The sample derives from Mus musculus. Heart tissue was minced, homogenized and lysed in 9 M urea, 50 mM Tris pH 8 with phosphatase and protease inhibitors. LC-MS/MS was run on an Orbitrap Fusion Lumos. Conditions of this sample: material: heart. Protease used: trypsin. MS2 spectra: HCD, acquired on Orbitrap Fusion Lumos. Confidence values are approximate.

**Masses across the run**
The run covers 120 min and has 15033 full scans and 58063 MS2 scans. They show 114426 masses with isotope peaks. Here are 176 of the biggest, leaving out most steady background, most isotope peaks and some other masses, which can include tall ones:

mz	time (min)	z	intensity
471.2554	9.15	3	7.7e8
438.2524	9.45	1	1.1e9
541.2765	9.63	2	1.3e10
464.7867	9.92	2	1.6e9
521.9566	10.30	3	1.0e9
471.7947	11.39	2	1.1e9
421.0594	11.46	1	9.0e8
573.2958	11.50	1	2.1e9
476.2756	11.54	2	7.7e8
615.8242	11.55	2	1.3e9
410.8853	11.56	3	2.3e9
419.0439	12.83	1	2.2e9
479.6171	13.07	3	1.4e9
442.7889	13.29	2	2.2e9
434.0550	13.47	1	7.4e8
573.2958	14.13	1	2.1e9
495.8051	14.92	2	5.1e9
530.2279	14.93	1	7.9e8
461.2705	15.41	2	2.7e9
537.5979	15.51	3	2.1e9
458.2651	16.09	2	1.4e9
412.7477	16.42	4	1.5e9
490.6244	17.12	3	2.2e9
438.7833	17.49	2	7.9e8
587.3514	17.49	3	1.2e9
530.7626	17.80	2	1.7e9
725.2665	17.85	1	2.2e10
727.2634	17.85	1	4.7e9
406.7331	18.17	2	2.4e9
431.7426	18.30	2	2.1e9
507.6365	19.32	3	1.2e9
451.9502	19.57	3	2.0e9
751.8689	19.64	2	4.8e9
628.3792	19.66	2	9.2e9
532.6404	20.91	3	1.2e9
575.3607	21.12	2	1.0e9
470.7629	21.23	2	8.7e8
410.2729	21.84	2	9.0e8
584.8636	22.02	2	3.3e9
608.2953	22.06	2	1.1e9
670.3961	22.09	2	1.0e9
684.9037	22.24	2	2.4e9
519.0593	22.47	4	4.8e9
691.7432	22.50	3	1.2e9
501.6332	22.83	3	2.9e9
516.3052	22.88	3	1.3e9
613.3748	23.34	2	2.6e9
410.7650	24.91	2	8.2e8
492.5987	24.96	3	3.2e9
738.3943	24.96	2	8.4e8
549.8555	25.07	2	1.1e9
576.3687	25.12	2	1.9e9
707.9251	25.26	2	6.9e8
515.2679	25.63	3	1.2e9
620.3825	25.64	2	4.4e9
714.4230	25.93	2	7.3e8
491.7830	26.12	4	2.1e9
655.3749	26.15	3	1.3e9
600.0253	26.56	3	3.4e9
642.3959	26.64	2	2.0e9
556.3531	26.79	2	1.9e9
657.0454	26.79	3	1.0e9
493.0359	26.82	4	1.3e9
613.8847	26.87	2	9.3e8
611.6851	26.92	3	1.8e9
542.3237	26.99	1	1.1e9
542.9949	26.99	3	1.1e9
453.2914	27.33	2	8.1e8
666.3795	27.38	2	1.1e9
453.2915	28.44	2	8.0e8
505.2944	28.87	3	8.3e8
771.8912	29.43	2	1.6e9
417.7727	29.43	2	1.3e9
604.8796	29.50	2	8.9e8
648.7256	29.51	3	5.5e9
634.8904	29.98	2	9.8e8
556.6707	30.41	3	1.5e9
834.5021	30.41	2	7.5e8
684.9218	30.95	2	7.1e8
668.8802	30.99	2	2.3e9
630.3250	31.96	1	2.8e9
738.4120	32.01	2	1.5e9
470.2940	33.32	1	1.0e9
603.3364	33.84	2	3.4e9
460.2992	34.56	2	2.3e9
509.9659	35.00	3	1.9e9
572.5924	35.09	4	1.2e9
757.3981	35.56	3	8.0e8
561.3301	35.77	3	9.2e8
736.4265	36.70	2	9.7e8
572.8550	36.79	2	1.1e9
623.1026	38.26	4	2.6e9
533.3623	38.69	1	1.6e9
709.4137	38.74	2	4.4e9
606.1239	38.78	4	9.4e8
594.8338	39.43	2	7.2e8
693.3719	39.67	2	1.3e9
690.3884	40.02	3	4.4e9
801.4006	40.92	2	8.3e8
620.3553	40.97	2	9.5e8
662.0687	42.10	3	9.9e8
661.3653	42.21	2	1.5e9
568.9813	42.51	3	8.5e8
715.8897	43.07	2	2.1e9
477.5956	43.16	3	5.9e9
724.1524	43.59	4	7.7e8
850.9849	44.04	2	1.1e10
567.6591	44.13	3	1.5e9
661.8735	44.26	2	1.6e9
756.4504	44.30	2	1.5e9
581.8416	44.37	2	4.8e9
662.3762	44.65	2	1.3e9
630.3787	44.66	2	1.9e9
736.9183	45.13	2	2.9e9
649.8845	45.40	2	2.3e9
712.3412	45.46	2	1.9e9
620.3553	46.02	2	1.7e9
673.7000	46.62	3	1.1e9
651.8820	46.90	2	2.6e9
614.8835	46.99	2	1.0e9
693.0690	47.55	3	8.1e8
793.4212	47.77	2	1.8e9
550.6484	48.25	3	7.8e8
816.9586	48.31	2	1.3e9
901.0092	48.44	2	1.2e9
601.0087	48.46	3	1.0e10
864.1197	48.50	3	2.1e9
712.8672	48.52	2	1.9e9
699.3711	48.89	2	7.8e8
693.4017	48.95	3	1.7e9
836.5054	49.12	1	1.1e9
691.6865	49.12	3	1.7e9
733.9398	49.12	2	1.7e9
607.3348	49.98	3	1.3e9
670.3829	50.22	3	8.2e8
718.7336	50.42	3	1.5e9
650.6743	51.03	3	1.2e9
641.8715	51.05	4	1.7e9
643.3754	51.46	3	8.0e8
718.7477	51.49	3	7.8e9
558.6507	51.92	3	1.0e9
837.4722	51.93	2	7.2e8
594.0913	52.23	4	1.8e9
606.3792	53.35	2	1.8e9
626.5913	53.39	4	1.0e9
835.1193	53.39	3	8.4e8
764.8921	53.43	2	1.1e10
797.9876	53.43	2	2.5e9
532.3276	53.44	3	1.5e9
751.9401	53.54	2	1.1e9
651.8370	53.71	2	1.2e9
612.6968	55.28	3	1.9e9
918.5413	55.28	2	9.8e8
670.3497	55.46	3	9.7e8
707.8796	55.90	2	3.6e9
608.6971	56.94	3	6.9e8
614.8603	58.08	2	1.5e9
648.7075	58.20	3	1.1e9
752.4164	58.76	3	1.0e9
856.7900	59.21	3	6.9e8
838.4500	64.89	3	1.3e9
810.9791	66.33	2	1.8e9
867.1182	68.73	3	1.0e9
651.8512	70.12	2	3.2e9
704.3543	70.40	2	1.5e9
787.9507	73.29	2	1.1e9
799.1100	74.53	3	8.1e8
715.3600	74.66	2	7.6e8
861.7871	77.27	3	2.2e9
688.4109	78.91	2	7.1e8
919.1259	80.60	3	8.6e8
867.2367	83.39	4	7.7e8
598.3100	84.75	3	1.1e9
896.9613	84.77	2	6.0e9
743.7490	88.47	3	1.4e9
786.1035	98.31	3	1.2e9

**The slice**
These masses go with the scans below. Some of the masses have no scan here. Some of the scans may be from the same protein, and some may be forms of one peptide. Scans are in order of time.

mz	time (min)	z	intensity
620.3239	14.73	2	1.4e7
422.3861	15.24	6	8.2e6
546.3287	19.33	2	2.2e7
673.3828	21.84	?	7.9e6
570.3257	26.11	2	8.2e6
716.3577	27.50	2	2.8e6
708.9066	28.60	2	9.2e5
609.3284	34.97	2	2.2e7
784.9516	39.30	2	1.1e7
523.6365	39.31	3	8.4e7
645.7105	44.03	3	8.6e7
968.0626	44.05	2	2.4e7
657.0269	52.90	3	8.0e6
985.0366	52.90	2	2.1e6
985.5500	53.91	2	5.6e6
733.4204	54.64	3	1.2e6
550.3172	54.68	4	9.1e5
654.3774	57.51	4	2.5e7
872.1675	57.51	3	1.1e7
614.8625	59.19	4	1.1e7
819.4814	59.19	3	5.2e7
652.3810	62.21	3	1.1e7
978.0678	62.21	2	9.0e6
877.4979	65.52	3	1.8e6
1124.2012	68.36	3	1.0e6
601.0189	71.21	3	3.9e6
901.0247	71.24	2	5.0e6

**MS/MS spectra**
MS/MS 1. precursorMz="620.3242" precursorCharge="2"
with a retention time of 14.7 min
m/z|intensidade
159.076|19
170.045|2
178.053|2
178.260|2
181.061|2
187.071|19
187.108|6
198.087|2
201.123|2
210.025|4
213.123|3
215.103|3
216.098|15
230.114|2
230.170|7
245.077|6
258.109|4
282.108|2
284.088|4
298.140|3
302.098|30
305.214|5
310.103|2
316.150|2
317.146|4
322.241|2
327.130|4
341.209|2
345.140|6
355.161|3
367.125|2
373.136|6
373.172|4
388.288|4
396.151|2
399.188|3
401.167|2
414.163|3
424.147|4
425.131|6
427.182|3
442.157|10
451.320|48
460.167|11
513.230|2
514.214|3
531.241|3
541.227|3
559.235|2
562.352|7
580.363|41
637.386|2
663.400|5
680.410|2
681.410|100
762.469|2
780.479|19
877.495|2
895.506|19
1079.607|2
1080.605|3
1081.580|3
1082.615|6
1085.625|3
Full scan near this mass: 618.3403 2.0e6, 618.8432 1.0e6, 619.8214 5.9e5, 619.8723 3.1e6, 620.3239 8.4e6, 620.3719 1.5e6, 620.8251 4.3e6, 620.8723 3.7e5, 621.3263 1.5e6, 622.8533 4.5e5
Best candidate: SAGEDVTEK[+304.2071] (secure)
From: Leucine-rich PPR motif-containing protein, mitochondrial (Lrpprc, Q6PB66)
Peak labels: b2 = 159.076; GE internal = 187.071; DV-CO internal = 187.108; b3-H2O = 198.087; VT internal = 201.123; DV internal = 215.103; b3 = 216.098; ED internal = 245.077; AGE internal = 258.109; GED-H2O internal = 284.088; DVT-H2O internal = 298.140; GED internal = 302.098; tag ion = 305.214; DVT internal = 316.150; a4 = 317.146; b4-H2O = 327.130; b4 = 345.140; AGED internal = 373.136; GEDV internal = 401.167; b5-H2O = 442.157; y1 = 451.320; b5 = 460.167; a6 = 531.241; b6-H2O = 541.227; b6 = 559.235; y2-H2O = 562.352; y2 = 580.363; y3-H2O = 663.400; y3 = 681.410; y4-H2O = 762.469; y4 = 780.479; y5-H2O = 877.495; y5 = 895.506; y7 = 1081.580

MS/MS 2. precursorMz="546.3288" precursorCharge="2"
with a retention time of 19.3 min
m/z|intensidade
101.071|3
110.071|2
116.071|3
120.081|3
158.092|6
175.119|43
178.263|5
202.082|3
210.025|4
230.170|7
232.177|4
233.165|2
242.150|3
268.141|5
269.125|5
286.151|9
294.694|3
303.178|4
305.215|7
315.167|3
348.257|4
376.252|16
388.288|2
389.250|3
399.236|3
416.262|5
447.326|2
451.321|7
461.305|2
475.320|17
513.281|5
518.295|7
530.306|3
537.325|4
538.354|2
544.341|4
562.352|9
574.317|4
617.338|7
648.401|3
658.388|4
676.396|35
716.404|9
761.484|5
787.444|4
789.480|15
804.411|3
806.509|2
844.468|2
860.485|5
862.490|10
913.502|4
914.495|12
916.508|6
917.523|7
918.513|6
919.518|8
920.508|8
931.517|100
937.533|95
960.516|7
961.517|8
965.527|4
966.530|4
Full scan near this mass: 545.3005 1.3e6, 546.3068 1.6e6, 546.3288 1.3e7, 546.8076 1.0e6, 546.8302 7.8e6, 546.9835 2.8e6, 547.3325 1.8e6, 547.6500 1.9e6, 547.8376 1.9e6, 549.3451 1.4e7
Best candidate: [+304.2071]-AVSNLQR (secure)
From: LIM and senescent cell antigen-like-containing domain protein (Lims1, Q9D7B2)
Peak labels: immonium Q = 101.071; y1-NH3 = 158.092; y1 = 175.119; y2-NH3 = 286.151; y2 = 303.178; tag ion = 305.215; SNL internal = 315.167; a1 = 348.257; b1 = 376.252; y3-NH3 = 399.236; y3 = 416.262; a2 = 447.326; b2 = 475.320; y4-NH3 = 513.281; y4 = 530.306; precursor-H2O²⁺ = 537.325; b3-H2O = 544.341; b3 = 562.352; y5 = 617.338; a4 = 648.401; b4-H2O = 658.388; b4 = 676.396; y6 = 716.404; a5 = 761.484; b5 = 789.480

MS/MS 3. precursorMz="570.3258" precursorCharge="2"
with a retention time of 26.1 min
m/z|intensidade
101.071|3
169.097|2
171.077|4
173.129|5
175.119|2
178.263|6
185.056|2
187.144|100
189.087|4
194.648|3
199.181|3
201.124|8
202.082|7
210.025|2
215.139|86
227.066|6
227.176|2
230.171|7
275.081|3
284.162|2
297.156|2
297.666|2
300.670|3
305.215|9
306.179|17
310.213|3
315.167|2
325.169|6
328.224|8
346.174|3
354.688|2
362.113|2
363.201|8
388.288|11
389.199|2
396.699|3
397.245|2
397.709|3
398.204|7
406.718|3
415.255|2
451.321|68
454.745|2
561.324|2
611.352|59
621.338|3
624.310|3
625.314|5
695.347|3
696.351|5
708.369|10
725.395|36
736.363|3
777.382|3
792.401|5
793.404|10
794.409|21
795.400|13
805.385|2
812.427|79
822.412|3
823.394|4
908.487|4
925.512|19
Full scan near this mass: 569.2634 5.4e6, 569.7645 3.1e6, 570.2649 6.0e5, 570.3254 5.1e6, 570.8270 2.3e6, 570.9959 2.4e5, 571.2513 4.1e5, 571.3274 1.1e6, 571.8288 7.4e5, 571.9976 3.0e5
Best candidate: TLLSNC[+57.0215]K[+304.2071] (secure)
From: Leucine-rich PPR motif-containing protein, mitochondrial (Lrpprc, Q6PB66)
Peak labels: LS-CO internal = 173.129; a2 = 187.144; LL-CO internal = 199.181; LS internal = 201.124; SN internal = 202.082; b2 = 215.139; LL internal = 227.176; NC[+57.0215] internal = 275.081; LSN-H2O internal = 297.156; tag ion = 305.215; b3-H2O = 310.213; LSN internal = 315.167; b3 = 328.224; SNC[+57.0215] internal = 362.113; b4-H2O = 397.245; y4-H2O²⁺ = 397.709; y4-NH3²⁺ = 398.204; y4²⁺ = 406.718; b4 = 415.255; y1 = 451.321; y5-NH3²⁺ = 454.745; precursor-H2O²⁺ = 561.324; y2 = 611.352; y3-NH3 = 708.369; y3 = 725.395; y4-H2O = 794.409; y4-NH3 = 795.400; y4 = 812.427; y5-NH3 = 908.487; y5 = 925.512

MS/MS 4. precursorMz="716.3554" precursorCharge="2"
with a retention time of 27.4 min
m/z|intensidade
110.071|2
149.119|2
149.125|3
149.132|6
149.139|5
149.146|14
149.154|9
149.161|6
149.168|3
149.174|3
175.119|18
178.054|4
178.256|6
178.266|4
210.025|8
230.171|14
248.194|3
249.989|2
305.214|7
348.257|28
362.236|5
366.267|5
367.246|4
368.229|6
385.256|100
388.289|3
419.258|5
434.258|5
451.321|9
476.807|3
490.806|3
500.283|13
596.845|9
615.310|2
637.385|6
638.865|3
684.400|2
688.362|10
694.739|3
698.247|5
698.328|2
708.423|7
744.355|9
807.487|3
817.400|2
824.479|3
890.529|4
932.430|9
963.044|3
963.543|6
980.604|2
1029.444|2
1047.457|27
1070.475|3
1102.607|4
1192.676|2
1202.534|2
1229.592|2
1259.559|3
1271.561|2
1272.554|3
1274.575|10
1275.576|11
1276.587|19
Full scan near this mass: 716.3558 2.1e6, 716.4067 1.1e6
Best candidate: [+304.2071]-GGPGDEDDPLR (secure)
From: Band 3 anion transport protein (Slc4a1, P04919)
Peak labels: y1 = 175.119; tag ion = 305.214; b1 = 362.236; y3-H2O = 367.246; y3-NH3 = 368.229; y3 = 385.256; b2 = 419.258; y4 = 500.283; y5 = 615.310; b5 = 688.362; y6 = 744.355; b6 = 817.400; b7 = 932.430; b8-H2O = 1029.444; b8 = 1047.457; y10 = 1070.475

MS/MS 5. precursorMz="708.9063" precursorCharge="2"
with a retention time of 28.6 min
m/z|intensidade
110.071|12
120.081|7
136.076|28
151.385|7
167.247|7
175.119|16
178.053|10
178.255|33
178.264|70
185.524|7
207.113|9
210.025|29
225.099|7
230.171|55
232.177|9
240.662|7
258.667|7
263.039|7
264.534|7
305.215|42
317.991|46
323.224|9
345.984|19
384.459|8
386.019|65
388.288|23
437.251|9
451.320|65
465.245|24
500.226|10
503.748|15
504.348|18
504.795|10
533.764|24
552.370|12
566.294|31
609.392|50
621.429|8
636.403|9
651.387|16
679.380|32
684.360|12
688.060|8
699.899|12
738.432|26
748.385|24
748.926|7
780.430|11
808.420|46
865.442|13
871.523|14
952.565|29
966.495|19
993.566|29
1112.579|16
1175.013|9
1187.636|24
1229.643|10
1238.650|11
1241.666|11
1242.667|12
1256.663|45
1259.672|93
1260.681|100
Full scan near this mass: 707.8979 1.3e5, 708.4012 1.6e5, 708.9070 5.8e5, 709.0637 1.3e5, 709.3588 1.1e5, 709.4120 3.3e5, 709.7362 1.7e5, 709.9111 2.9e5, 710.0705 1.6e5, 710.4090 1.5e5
Best candidate: [+304.2071]-C[+57.0215]TLEGTK[+304.2071] (secure)
From: SPARC (Sparc, P07214)
Peak labels: tag ion = 305.215; a1 = 437.251; y1 = 451.320; b1 = 465.245; y2 = 552.370; b2 = 566.294; y3 = 609.392; a3 = 651.387; b3 = 679.380; precursor-H2O²⁺ = 699.899; y4 = 738.432; a4 = 780.430; b4 = 808.420; b5 = 865.442; y6 = 952.565; b6 = 966.495

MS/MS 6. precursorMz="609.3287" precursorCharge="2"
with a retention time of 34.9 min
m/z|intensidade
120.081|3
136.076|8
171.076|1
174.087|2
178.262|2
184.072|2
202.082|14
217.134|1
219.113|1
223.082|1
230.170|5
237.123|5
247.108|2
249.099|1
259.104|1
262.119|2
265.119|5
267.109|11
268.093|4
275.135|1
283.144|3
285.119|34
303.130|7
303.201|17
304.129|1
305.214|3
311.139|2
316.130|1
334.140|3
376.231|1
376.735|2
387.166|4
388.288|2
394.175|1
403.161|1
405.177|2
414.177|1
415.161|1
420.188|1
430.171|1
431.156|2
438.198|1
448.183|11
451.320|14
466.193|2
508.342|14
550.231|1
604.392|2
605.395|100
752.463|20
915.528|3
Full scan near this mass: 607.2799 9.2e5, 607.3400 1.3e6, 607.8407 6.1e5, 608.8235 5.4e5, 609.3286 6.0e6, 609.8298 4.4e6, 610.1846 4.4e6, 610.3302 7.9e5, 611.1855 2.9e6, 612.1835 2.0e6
Best candidate: NSTYFPGK[+304.2071] (secure)
From: Band 3 anion transport protein (Slc4a1, P04919)
Peak labels: immonium F = 120.081; immonium Y = 136.076; a2 = 174.087; b2-H2O = 184.072; b2 = 202.082; TY-CO internal = 237.123; TY-H2O internal = 247.108; TY internal = 265.119; a3 = 275.135; YF-CO internal = 283.144; b3-H2O = 285.119; b3 = 303.130; tag ion = 305.214; YF internal = 311.139; y4²⁺ = 376.735; a4 = 438.198; b4-H2O = 448.183; y1 = 451.320; b4 = 466.193; y2 = 508.342; y3 = 605.395; y4 = 752.463; y5 = 915.528

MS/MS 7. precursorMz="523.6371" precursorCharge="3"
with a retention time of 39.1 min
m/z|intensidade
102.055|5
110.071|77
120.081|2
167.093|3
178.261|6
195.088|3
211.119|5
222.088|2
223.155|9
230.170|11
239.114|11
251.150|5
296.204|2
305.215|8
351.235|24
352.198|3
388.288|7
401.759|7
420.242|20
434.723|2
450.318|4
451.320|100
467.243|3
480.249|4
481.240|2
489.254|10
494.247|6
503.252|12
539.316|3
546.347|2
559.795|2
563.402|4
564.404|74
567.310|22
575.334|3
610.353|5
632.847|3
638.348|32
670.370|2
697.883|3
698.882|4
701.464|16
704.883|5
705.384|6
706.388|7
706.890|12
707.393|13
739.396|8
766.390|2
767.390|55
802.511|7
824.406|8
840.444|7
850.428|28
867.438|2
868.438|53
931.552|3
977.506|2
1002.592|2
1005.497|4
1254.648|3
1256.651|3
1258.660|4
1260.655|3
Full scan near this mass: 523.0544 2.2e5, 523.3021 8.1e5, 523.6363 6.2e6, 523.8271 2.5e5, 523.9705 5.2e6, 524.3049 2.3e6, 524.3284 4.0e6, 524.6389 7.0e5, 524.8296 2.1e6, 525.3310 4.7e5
Best candidate: [+304.2071]-DFAETHIK[+304.2071] (secure)
From: Leucine-rich PPR motif-containing protein, mitochondrial (Lrpprc, Q6PB66)
Peak labels: immonium E = 102.055; immonium H = 110.071; immonium F = 120.081; TH-CO internal = 211.119; HI-CO internal = 223.155; TH internal = 239.114; HI internal = 251.150; tag ion = 305.215; y3²⁺ = 351.235; THI internal = 352.198; y4²⁺ = 401.759; b1 = 420.242; y1 = 451.320; ETHI internal = 481.240; b6-H2O²⁺ = 494.247; b6²⁺ = 503.252; a2 = 539.316; b7²⁺ = 559.795; y2 = 564.404; b2 = 567.310; y7²⁺ = 575.334; a3 = 610.353; b3 = 638.348; y3 = 701.464; a4 = 739.396; b4 = 767.390; y4 = 802.511; a5 = 840.444; b5-H2O = 850.428; b5 = 868.438; y5 = 931.552; a6 = 977.506; y6 = 1002.592; b6 = 1005.497

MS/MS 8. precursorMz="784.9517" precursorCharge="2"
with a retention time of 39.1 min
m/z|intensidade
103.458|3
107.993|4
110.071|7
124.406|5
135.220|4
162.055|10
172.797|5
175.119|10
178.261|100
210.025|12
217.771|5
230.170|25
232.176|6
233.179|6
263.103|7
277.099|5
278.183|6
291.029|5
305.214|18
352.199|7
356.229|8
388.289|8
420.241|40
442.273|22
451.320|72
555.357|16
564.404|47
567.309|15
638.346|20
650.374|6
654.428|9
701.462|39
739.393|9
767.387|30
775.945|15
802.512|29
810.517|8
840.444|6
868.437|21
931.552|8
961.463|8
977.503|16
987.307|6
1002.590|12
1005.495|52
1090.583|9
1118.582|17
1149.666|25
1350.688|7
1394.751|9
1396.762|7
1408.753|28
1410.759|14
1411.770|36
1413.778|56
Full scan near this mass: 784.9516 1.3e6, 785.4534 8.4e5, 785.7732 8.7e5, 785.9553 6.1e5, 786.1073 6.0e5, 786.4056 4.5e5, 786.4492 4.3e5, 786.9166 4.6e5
The same neutral mass as scan 7, at another charge and at about the same time. Recurring here: scan 7's b5, b6, y1, y2, y3, y4, y5 and y6.
Best candidate: [+304.2071]-DFAETHIK[+304.2071] (secure)
From: Leucine-rich PPR motif-containing protein, mitochondrial (Lrpprc, Q6PB66)
Peak labels: immonium H = 110.071; tag ion = 305.214; THI internal = 352.199; b1 = 420.241; y1 = 451.320; y2 = 564.404; b2 = 567.309; b3 = 638.346; y3 = 701.462; a4 = 739.393; b4 = 767.387; precursor-H2O²⁺ = 775.945; y4 = 802.512; a5 = 840.444; b5 = 868.437; y5 = 931.552; a6 = 977.503; y6 = 1002.590; b6 = 1005.495; a7 = 1090.583; b7 = 1118.582; y7 = 1149.666

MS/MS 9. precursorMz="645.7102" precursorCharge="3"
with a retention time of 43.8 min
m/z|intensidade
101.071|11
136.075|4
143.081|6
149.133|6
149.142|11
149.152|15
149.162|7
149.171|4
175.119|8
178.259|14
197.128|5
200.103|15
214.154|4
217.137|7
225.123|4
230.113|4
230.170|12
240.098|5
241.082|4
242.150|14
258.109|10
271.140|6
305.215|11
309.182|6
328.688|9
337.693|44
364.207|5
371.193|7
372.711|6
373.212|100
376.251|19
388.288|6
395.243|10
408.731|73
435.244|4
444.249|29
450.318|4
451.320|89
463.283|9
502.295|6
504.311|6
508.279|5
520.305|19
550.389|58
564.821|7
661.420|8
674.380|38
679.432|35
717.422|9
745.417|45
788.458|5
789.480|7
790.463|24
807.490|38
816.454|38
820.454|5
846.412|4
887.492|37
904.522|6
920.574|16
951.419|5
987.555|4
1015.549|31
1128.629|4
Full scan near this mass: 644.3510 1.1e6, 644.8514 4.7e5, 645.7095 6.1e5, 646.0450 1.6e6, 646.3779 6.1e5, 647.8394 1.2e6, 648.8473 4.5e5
Best candidate: [+304.2071]-ASGPGAAAQIQEVK[+304.2071] (secure)
From: Band 3 anion transport protein (Slc4a1, P04919)
Peak labels: immonium Q = 101.071; AA internal = 143.081; AQ internal = 200.103; QI-CO internal = 214.154; QE-CO internal = 230.113; QE-H2O internal = 240.098; QI internal = 242.150; QE internal = 258.109; AAQ internal = 271.140; tag ion = 305.215; IQE internal = 371.193; b1 = 376.251; y4-H2O²⁺ = 395.243; y1 = 451.320; b2 = 463.283; b3-H2O = 502.295; b3 = 520.305; y2 = 550.389; y3-H2O = 661.420; b5 = 674.380; y3 = 679.432; a6 = 717.422; b6 = 745.417; a7 = 788.458; y4-H2O = 789.480; y4-NH3 = 790.463; y4 = 807.490; b7 = 816.454; b8 = 887.492; y5 = 920.574; a9 = 987.555; b9 = 1015.549; b10 = 1128.629

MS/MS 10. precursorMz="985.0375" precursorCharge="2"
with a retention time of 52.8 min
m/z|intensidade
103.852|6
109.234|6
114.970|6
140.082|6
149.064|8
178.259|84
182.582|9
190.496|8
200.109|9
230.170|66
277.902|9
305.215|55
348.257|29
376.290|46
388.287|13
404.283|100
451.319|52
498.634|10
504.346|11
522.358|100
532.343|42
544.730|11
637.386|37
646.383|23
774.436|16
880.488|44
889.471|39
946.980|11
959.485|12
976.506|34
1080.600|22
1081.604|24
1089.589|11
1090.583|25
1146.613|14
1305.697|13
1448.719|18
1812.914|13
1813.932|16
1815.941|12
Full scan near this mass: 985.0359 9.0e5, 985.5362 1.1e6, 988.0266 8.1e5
Best candidate: [+304.2071]-VQNQDSLGWDAK[+304.2071] (secure)
From: Iron-sulfur clusters transporter ABCB7, mitochondrial (Abcb7, Q61102)
Peak labels: tag ion = 305.215; a1 = 376.290; b1 = 404.283; y1 = 451.319; a2 = 504.346; y2 = 522.358; b2 = 532.343; y3 = 637.386; b3 = 646.383; b4 = 774.436; y5 = 880.488; b5 = 889.471; b6-NH3 = 959.485; b6 = 976.506; y7 = 1080.600; y7 M+1 = 1081.604; b7 = 1089.589; b8 = 1146.613

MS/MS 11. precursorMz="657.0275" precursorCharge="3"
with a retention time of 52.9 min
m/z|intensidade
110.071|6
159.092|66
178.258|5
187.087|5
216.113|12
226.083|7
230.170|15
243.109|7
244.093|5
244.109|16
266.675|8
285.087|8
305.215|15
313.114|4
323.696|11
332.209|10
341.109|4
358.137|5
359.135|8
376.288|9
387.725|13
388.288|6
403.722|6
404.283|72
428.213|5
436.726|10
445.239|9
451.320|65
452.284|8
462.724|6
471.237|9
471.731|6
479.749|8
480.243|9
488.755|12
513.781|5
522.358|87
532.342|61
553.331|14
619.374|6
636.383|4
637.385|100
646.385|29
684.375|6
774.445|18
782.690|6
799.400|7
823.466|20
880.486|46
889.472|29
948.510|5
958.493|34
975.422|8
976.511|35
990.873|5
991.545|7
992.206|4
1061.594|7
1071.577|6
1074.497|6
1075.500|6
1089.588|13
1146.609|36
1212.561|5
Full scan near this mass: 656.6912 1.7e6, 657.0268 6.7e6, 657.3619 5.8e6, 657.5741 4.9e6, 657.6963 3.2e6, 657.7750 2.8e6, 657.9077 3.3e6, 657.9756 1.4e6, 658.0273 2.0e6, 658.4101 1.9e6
Same neutral mass as scan 10, at another charge and at about the same time. Recurring here: that scan's b5, b6, b7, b8, y1, y2, y3 and y5.
Best candidate: [+304.2071]-VQNQDSLGWDAK[+304.2071] (secure)
From: Iron-sulfur clusters transporter ABCB7, mitochondrial (Abcb7, Q61102)
Peak labels: immonium W = 159.092; GW-CO internal = 216.113; QN internal = 243.109; QD internal = 244.093; GW internal = 244.109; tag ion = 305.215; NQD internal = 358.137; GWD internal = 359.135; a1 = 376.288; y4-NH3²⁺ = 403.722; b1 = 404.283; y1 = 451.320; y2 = 522.358; b2 = 532.342; y3-H2O = 619.374; y3 = 637.385; b3 = 646.385; b4 = 774.445; y4 = 823.466; y5 = 880.486; b5 = 889.472; a6 = 948.510; b6-H2O = 958.493; b6 = 976.511; a7 = 1061.594; b7-H2O = 1071.577; b7 = 1089.588; b8 = 1146.609

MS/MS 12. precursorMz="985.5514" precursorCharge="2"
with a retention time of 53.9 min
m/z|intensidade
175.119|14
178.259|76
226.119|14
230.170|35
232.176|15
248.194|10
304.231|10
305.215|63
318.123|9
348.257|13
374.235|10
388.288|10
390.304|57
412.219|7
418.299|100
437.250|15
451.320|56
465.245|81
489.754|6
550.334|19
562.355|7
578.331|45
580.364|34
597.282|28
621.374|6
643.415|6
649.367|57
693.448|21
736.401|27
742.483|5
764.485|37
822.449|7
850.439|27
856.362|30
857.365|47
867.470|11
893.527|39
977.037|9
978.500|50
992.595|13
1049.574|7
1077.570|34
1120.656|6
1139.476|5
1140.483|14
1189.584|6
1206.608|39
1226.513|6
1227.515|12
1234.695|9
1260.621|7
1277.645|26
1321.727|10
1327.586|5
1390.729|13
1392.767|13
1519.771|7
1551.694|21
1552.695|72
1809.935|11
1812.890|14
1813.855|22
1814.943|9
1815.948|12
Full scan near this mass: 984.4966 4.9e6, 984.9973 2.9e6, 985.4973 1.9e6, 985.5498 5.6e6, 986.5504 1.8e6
Best candidate: [+304.2071]-C[+57.0215]IASNQVEALEK[+304.2071] (secure)
From: Leucine-rich PPR motif-containing protein, mitochondrial (Lrpprc, Q6PB66)
Peak labels: tag ion = 305.215; a1 = 437.250; y1 = 451.320; b1 = 465.245; a2 = 550.334; y2-H2O = 562.355; b2 = 578.331; y2 = 580.364; a3 = 621.374; b3 = 649.367; y3 = 693.448; b4 = 736.401; y4 = 764.485; a5 = 822.449; b5 = 850.439; y5 = 893.527; precursor-NH3²⁺ = 977.037; b6 = 978.500; y6 = 992.595; a7 = 1049.574; b7 = 1077.570; y7 = 1120.656; b8-NH3 = 1189.584; b8 = 1206.608; y8 = 1234.695; b9-NH3 = 1260.621; b9 = 1277.645; y9 = 1321.727; b10 = 1390.729; y10 = 1392.767; b11 = 1519.771
Apparently also in the isolation window: [+304.2071]-LPQVSPADSGDYVC[+57.0215]R [z=2] - y1 = 175.119; y4 = 597.282; b3 = 643.415; b4 = 742.483; y7 = 856.362; y10 = 1139.476; y11 = 1226.513

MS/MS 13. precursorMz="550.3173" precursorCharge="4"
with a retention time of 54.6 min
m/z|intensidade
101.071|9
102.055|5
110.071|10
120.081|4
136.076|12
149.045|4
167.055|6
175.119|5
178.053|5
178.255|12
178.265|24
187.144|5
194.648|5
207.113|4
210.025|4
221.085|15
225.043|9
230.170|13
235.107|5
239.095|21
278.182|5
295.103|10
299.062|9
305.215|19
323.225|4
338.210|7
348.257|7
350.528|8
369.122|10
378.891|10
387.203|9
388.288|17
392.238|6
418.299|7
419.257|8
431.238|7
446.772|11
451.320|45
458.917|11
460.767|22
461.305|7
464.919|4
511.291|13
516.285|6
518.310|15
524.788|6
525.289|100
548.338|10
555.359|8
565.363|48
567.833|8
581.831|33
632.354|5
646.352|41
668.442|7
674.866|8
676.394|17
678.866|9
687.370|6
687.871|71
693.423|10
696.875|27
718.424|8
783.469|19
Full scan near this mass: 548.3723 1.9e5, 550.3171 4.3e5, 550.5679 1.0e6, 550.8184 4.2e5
Best candidate: [+304.2071]-LHIDHEIETLQNK[+304.2071] (secure)
From: Extracellular sulfatase Sulf-2 (Sulf2, Q8CFG0)
Peak labels: immonium Q = 101.071; immonium E = 102.055; immonium H = 110.071; b2²⁺ = 278.182; tag ion = 305.215; b6³⁺ = 350.528; b4²⁺ = 392.238; b1 = 418.299; b8³⁺ = 431.238; y1 = 451.320; b5²⁺ = 460.767; b9³⁺ = 464.919; b6-H2O²⁺ = 516.285; b6²⁺ = 525.289; y2-NH3 = 548.338; b2 = 555.359; y2 = 565.363; b7²⁺ = 581.831; b8²⁺ = 646.352; b3 = 668.442; y3-NH3 = 676.394; b9-H2O²⁺ = 687.871; y3 = 693.423; b9²⁺ = 696.875; b4 = 783.469

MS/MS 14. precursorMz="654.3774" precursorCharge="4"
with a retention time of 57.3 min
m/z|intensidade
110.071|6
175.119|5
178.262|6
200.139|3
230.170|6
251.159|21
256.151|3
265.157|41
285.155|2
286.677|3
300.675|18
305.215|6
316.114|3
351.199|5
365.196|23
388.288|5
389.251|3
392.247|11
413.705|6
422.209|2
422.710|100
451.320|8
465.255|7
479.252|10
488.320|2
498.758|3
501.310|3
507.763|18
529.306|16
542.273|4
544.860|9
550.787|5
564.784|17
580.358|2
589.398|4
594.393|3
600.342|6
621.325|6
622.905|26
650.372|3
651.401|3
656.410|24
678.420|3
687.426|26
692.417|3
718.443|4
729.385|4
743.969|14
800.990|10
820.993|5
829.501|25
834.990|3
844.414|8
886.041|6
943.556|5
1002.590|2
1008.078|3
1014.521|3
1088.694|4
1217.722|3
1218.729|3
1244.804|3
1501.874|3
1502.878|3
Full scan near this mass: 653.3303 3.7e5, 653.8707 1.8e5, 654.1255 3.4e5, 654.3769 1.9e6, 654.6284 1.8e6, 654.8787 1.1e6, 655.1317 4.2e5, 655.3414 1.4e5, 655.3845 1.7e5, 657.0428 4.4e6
Best candidate: [+304.2071]-SHAEDLGNLEGVK[+304.2071]PAVLTR (secure)
From: Band 3 anion transport protein (Slc4a1, P04919)
Peak labels: immonium H = 110.071; y1 = 175.119; b2-H2O²⁺ = 256.151; b2²⁺ = 265.157; LGN internal = 285.155; b3²⁺ = 300.675; tag ion = 305.215; AED internal = 316.114; b4²⁺ = 365.196; y3 = 389.251; b1 = 392.247; b5-H2O²⁺ = 413.705; b5²⁺ = 422.710; b6²⁺ = 479.252; y4 = 488.320; b7-H2O²⁺ = 498.758; a2 = 501.310; b7²⁺ = 507.763; b2 = 529.306; y7²⁺ = 544.860; b8²⁺ = 564.784; GVK[+304.2071] internal = 589.398; y8²⁺ = 594.393; b3 = 600.342; b9²⁺ = 621.325; y9²⁺ = 622.905; y6 = 656.410; y10-H2O²⁺ = 678.420; y10²⁺ = 687.426; EGVK[+304.2071] internal = 718.443; b4 = 729.385; y11²⁺ = 743.969; y12²⁺ = 800.990; y13-NH3²⁺ = 820.993; y13²⁺ = 829.501; b5 = 844.414; y14²⁺ = 886.041; y15²⁺ = 943.556; y16²⁺ = 1008.078; b7 = 1014.521; y9 = 1244.804

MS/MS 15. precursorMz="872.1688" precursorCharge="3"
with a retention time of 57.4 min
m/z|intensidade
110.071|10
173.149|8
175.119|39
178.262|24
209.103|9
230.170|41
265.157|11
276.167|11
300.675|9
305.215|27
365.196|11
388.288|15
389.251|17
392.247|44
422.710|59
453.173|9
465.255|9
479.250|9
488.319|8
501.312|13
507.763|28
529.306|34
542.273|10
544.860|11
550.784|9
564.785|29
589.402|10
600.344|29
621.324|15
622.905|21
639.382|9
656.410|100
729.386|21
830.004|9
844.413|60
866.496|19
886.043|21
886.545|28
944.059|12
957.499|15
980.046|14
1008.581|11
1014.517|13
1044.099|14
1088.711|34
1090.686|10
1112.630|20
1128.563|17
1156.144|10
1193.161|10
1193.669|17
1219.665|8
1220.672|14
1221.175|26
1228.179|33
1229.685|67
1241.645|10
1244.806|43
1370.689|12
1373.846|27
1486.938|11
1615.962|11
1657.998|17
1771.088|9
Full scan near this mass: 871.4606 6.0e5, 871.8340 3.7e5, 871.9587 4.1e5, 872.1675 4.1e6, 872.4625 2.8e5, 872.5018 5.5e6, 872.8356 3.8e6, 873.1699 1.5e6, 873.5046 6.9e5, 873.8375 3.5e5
The same neutral mass as scan 14, in a different charge state and at about the same time. Shared peaks include that scan's y1, y3, y4, y6, y7²⁺, y9, y9²⁺ and y14²⁺.
Best candidate: [+304.2071]-SHAEDLGNLEGVK[+304.2071]PAVLTR (secure)
From: Band 3 anion transport protein (Slc4a1, P04919)
Peak labels: immonium H = 110.071; y1 = 175.119; HA internal = 209.103; b2²⁺ = 265.157; y2 = 276.167; b3²⁺ = 300.675; tag ion = 305.215; b4²⁺ = 365.196; y3 = 389.251; b1 = 392.247; b5²⁺ = 422.710; HAED internal = 453.173; b6²⁺ = 479.250; y4 = 488.319; a2 = 501.312; b7²⁺ = 507.763; b2 = 529.306; y7²⁺ = 544.860; b8²⁺ = 564.785; GVK[+304.2071] internal = 589.402; b3 = 600.344; b9²⁺ = 621.324; y9²⁺ = 622.905; y6-NH3 = 639.382; y6 = 656.410; b4 = 729.386; b5 = 844.413; precursor-NH3³⁺ = 866.496; y14²⁺ = 886.043; y14²⁺ M+1 = 886.545; b6 = 957.499; b13²⁺ = 980.046; b7 = 1014.517; y7 = 1088.711; b8 = 1128.563; b9 = 1241.645; y9 = 1244.806; b10 = 1370.689; y10 = 1373.846; y11 = 1486.938; y13 = 1657.998; y14 = 1771.088

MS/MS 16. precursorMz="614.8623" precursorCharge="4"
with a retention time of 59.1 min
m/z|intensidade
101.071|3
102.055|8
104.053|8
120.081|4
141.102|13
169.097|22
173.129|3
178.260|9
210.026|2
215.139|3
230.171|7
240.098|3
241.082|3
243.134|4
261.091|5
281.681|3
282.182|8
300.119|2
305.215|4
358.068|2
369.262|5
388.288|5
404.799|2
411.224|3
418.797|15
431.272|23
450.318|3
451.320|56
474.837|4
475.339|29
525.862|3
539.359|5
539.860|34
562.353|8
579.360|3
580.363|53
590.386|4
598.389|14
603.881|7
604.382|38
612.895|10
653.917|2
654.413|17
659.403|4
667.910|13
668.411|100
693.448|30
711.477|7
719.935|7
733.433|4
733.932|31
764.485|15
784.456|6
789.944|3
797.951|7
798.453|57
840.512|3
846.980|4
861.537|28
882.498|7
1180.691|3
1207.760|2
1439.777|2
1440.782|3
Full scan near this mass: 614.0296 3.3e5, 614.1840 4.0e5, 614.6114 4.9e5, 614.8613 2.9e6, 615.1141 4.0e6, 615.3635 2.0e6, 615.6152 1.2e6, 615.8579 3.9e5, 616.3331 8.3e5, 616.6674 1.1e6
Best candidate: [+304.2071]-K[+304.2071]VIEEQMEPALEK[+304.2071] (secure)
From: Leucine-rich PPR motif-containing protein, mitochondrial (Lrpprc, Q6PB66)
Peak labels: immonium Q = 101.071; immonium E = 102.055; immonium M = 104.053; PA-CO internal = 141.102; PA internal = 169.097; IE-CO internal = 215.139; IE internal = 243.134; ME internal = 261.091; y2-H2O²⁺ = 281.681; PAL internal = 282.182; tag ion = 305.215; b1²⁺ = 369.262; EPAL internal = 411.224; b2²⁺ = 418.797; y5²⁺ = 431.272; y1 = 451.320; b3²⁺ = 475.339; b4²⁺ = 539.860; y2-H2O = 562.353; y2 = 580.363; b5²⁺ = 604.382; b6-H2O²⁺ = 659.403; b6²⁺ = 668.411; y3 = 693.448; b7²⁺ = 733.932; y4 = 764.485; b8-NH3²⁺ = 789.944; b8²⁺ = 798.453; b9²⁺ = 846.980; y5 = 861.537; b10²⁺ = 882.498; b5 = 1207.760

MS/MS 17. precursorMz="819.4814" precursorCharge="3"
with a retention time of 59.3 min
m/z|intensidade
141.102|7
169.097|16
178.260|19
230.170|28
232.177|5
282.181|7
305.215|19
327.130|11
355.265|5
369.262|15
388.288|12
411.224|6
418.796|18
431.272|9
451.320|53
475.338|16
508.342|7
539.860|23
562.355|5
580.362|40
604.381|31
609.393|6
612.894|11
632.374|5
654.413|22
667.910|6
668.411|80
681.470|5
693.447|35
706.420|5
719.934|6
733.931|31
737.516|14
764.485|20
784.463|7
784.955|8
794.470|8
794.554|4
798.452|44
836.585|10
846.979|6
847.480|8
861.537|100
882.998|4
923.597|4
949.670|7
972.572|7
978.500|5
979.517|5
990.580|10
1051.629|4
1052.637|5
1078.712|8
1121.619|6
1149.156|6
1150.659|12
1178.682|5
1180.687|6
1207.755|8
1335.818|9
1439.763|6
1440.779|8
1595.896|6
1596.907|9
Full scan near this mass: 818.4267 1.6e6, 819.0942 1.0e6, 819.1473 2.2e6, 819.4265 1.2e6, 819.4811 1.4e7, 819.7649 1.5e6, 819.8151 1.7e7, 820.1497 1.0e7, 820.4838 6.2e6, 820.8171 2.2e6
The same neutral mass as scan 16, at another charge and at about the same time. Recurring here: that scan's b8²⁺, b9²⁺, y1, y2, y3, y4, y5 and y5²⁺.
Best candidate: [+304.2071]-K[+304.2071]VIEEQMEPALEK[+304.2071] (secure)
From: Leucine-rich PPR motif-containing protein, mitochondrial (Lrpprc, Q6PB66)
Peak labels: PA-CO internal = 141.102; PA internal = 169.097; PAL internal = 282.181; tag ion = 305.215; b1²⁺ = 369.262; EPAL internal = 411.224; b2²⁺ = 418.796; y5²⁺ = 431.272; y1 = 451.320; b3²⁺ = 475.338; b4²⁺ = 539.860; y2-H2O = 562.355; y2 = 580.362; b5²⁺ = 604.381; b6²⁺ = 668.411; y3 = 693.447; b7²⁺ = 733.931; b1 = 737.516; y4 = 764.485; b8²⁺ = 798.452; b2 = 836.585; b9²⁺ = 846.979; b9²⁺ M+1 = 847.480; y5 = 861.537; b3 = 949.670; y6-H2O = 972.572; y6 = 990.580; b4 = 1078.712; y7 = 1121.619; b5 = 1207.755; b6 = 1335.818; b8 = 1595.896; b8 M+1 = 1596.907

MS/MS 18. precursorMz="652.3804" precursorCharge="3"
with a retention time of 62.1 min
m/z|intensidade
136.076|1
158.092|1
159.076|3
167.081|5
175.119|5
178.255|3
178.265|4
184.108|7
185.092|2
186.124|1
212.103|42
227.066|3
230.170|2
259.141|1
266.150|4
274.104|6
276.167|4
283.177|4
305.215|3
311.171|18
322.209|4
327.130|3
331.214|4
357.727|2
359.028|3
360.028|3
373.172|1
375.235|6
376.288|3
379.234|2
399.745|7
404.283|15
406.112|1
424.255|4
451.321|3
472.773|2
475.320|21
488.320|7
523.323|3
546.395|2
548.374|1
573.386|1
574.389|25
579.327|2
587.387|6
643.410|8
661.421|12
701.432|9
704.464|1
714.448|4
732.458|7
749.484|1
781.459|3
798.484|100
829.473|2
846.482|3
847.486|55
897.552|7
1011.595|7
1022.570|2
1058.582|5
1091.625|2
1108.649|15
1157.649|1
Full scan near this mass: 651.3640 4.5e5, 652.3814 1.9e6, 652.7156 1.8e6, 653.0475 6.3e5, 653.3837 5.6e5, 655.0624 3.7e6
Best candidate: [+304.2071]-VAVSADPNVPNVIVTR (secure)
From: Rho GDP-dissociation inhibitor 1 (Arhgdia, Q99PT1)
Peak labels: y1-NH3 = 158.092; SA internal = 159.076; y1 = 175.119; PN-CO internal = 184.108; PN internal = 212.103; y2-NH3 = 259.141; SAD internal = 274.104; y2 = 276.167; tag ion = 305.215; PNV internal = 311.171; DPN internal = 327.130; VSAD internal = 373.172; y3 = 375.235; a1 = 376.288; y7²⁺ = 399.745; b1 = 404.283; PNVI internal = 424.255; b2 = 475.320; y4 = 488.320; PNVIV internal = 523.323; a3 = 546.395; b3 = 574.389; y5 = 587.387; b4-H2O = 643.410; b4 = 661.421; y6 = 701.432; a5 = 704.464; b5-H2O = 714.448; b5 = 732.458; y7-NH3 = 781.459; y7 = 798.484; b6-H2O = 829.473; b6 = 847.486; y8 = 897.552; y9 = 1011.595; b8 = 1058.582; y10-NH3 = 1091.625; y10 = 1108.649; b9 = 1157.649

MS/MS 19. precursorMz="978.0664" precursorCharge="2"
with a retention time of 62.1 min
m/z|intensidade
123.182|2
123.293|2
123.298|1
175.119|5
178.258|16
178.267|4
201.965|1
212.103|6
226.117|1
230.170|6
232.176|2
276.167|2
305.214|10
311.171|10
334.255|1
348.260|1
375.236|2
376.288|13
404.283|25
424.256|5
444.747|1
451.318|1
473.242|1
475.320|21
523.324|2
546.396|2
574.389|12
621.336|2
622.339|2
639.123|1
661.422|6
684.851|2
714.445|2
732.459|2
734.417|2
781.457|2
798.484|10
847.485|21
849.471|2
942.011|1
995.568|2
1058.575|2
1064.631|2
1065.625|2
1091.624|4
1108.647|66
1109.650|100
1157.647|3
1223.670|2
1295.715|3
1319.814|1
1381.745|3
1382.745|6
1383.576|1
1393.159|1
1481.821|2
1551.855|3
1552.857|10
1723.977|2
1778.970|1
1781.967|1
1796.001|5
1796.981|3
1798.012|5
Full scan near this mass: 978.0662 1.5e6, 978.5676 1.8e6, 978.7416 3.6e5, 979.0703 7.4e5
The same neutral mass as scan 18, in a different charge state and at about the same time. Recurring here: that scan's b6, b8, b9, y1, y2, y3, y7 and y10.
Best candidate: [+304.2071]-VAVSADPNVPNVIVTR (secure)
From: Rho GDP-dissociation inhibitor 1 (Arhgdia, Q99PT1)
Peak labels: y1 = 175.119; PN internal = 212.103; y2 = 276.167; tag ion = 305.214; PNV internal = 311.171; y3 = 375.236; a1 = 376.288; b1 = 404.283; PNVI internal = 424.256; b2 = 475.320; PNVIV internal = 523.324; a3 = 546.396; b3 = 574.389; PNVPNV internal = 621.336; b4 = 661.422; b5-H2O = 714.445; b5 = 732.459; y7-NH3 = 781.457; y7 = 798.484; b6 = 847.485; b8 = 1058.575; y10-NH3 = 1091.624; y10 = 1108.647; b9 = 1157.647; y11 = 1223.670; y13 = 1381.745; y15 = 1551.855

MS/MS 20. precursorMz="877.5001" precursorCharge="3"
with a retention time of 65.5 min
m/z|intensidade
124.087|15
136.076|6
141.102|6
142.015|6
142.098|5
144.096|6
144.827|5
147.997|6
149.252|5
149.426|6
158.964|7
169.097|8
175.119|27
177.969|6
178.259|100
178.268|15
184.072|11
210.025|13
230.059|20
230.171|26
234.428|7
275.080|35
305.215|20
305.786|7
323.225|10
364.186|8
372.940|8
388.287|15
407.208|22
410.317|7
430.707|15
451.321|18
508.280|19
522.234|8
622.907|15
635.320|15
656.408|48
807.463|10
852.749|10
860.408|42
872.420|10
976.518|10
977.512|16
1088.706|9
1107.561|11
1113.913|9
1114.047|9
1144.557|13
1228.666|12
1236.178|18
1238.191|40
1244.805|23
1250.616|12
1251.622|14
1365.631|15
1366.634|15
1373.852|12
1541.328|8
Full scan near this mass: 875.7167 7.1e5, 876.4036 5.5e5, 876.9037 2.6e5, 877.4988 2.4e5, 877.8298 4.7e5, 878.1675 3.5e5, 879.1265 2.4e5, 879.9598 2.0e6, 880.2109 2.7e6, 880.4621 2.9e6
Best candidate: [+304.2071]-SH[+15.9949]AEDLGNLEGVK[+304.2071]PAVLTR (outside chance)
From: Band 3 anion transport protein (Slc4a1, P04919), if the peptide is right
Peak labels: y1 = 175.119; tag ion = 305.215; b4-H2O²⁺ = 364.186; b5²⁺ = 430.707; y9²⁺ = 622.907; y6 = 656.408; b5 = 860.408; y7 = 1088.706; b8 = 1144.557; b18²⁺ = 1228.666; y9 = 1244.805; y10 = 1373.852

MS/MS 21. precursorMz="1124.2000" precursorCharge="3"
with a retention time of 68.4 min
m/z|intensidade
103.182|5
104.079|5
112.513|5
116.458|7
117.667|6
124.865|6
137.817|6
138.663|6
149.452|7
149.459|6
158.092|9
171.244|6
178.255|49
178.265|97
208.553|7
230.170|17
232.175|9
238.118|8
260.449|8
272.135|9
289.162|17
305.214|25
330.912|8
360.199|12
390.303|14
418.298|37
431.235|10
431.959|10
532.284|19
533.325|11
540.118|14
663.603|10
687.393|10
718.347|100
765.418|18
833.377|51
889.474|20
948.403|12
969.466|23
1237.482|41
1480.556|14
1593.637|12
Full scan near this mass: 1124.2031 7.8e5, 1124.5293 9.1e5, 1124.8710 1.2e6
Best candidate: [+304.2071]-IFC[+57.0215]EDK[+304.2071]QTFLQDC[+57.0215]EDDGETAAGGR (secure)
From: Protein IMPACT (Impact, O55091)
Peak labels: y1-NH3 = 158.092; y3-NH3 = 272.135; y3 = 289.162; tag ion = 305.214; y4 = 360.199; a1 = 390.303; b1 = 418.298; y5 = 431.235; y6 = 532.284; y8 = 718.347; b7²⁺ = 765.418; y9 = 833.377; b9²⁺ = 889.474; y10 = 948.403; b5 = 969.466; y12 = 1237.482; y14 = 1480.556; y15 = 1593.637

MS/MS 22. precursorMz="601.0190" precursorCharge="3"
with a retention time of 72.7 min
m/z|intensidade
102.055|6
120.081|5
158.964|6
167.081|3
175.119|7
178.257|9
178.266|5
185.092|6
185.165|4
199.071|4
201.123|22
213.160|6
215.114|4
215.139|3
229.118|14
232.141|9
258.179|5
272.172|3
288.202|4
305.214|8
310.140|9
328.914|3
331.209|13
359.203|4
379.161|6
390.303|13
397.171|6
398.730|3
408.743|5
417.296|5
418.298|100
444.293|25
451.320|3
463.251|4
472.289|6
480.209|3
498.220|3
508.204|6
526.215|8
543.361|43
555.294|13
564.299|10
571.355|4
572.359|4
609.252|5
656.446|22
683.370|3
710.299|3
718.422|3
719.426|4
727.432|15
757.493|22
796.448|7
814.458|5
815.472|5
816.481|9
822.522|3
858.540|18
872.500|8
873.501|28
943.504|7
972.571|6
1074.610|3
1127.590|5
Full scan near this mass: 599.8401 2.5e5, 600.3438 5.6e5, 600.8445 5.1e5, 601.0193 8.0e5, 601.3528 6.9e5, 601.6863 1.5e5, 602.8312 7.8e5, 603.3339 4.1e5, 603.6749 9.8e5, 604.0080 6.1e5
Best candidate: [+304.2071]-IPPDSETTLVLVGR (secure)
From: Band 3 anion transport protein (Slc4a1, P04919)
Peak labels: immonium E = 102.055; y1 = 175.119; LV-CO internal = 185.165; LV internal = 213.160; y2-NH3 = 215.114; TL internal = 215.139; y2 = 232.141; tag ion = 305.214; PPD internal = 310.140; y3 = 331.209; a1 = 390.303; PPDS internal = 397.171; b1 = 418.298; y4 = 444.293; PPDSE internal = 526.215; y5 = 543.361; y6 = 656.446; y13-H2O²⁺ = 683.370; b4 = 727.432; y7 = 757.493; b5-H2O = 796.448; b5 = 814.458; y8 = 858.540; b6 = 943.504; y10 = 1074.610; b8-H2O = 1127.590

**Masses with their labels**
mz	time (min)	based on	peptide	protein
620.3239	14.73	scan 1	SAGEDVTEK[+304.2071]	Lrpprc
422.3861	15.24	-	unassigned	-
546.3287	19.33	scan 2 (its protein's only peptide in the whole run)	[+304.2071]-AVSNLQR	Lims1 (rests on one peptide)
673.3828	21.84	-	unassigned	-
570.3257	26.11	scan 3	TLLSNC[+57.0215]K[+304.2071]	Lrpprc
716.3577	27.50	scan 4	[+304.2071]-GGPGDEDDPLR	Slc4a1
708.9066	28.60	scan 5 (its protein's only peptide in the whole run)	[+304.2071]-C[+57.0215]TLEGTK[+304.2071]	Sparc (rests on one peptide)
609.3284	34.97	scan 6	NSTYFPGK[+304.2071]	Slc4a1
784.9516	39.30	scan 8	[+304.2071]-DFAETHIK[+304.2071]	Lrpprc
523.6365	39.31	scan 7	[+304.2071]-DFAETHIK[+304.2071]	Lrpprc
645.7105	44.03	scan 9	[+304.2071]-ASGPGAAAQIQEVK[+304.2071]	Slc4a1
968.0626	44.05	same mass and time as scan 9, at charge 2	[+304.2071]-ASGPGAAAQIQEVK[+304.2071]	Slc4a1
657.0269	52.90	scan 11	[+304.2071]-VQNQDSLGWDAK[+304.2071]	Abcb7
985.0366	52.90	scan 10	[+304.2071]-VQNQDSLGWDAK[+304.2071]	Abcb7
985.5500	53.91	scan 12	[+304.2071]-C[+57.0215]IASNQVEALEK[+304.2071]	Lrpprc
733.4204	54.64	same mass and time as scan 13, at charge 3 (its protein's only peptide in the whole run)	[+304.2071]-LHIDHEIETLQNK[+304.2071]	Sulf2 (rests on one peptide)
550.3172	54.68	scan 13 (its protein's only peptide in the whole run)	[+304.2071]-LHIDHEIETLQNK[+304.2071]	Sulf2 (rests on one peptide)
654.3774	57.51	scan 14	[+304.2071]-SHAEDLGNLEGVK[+304.2071]PAVLTR	Slc4a1
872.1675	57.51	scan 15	[+304.2071]-SHAEDLGNLEGVK[+304.2071]PAVLTR	Slc4a1
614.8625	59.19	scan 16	[+304.2071]-K[+304.2071]VIEEQMEPALEK[+304.2071]	Lrpprc
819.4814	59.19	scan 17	[+304.2071]-K[+304.2071]VIEEQMEPALEK[+304.2071]	Lrpprc
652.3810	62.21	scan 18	[+304.2071]-VAVSADPNVPNVIVTR	Arhgdia
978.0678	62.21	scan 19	[+304.2071]-VAVSADPNVPNVIVTR	Arhgdia
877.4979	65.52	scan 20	[+304.2071]-SH[+15.9949]AEDLGNLEGVK[+304.2071]PAVLTR (only a guess)	Slc4a1, if the peptide is right
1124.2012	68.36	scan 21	[+304.2071]-IFC[+57.0215]EDK[+304.2071]QTFLQDC[+57.0215]EDDGETAAGGR	Impact
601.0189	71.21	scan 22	[+304.2071]-IPPDSETTLVLVGR	Slc4a1
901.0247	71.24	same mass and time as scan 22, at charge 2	[+304.2071]-IPPDSETTLVLVGR	Slc4a1

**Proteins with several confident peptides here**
- Scans 1, 3, 7, 8, 12, 16 and 17: 5 peptides of Leucine-rich PPR motif-containing protein, mitochondrial (Lrpprc, Q6PB66). These scans cover residues 929-940, 1028-1043, 1090-1097 and 1222-1234 of its 1392 residues.
- Scans 4, 6, 9, 14, 15 and 22: 5 peptides of Band 3 anion transport protein (Slc4a1, P04919). These scans cover residues 176-194, 233-246, 382-392, 611-618 and 762-775 of its 929 residues. Scan 20 may belong here too.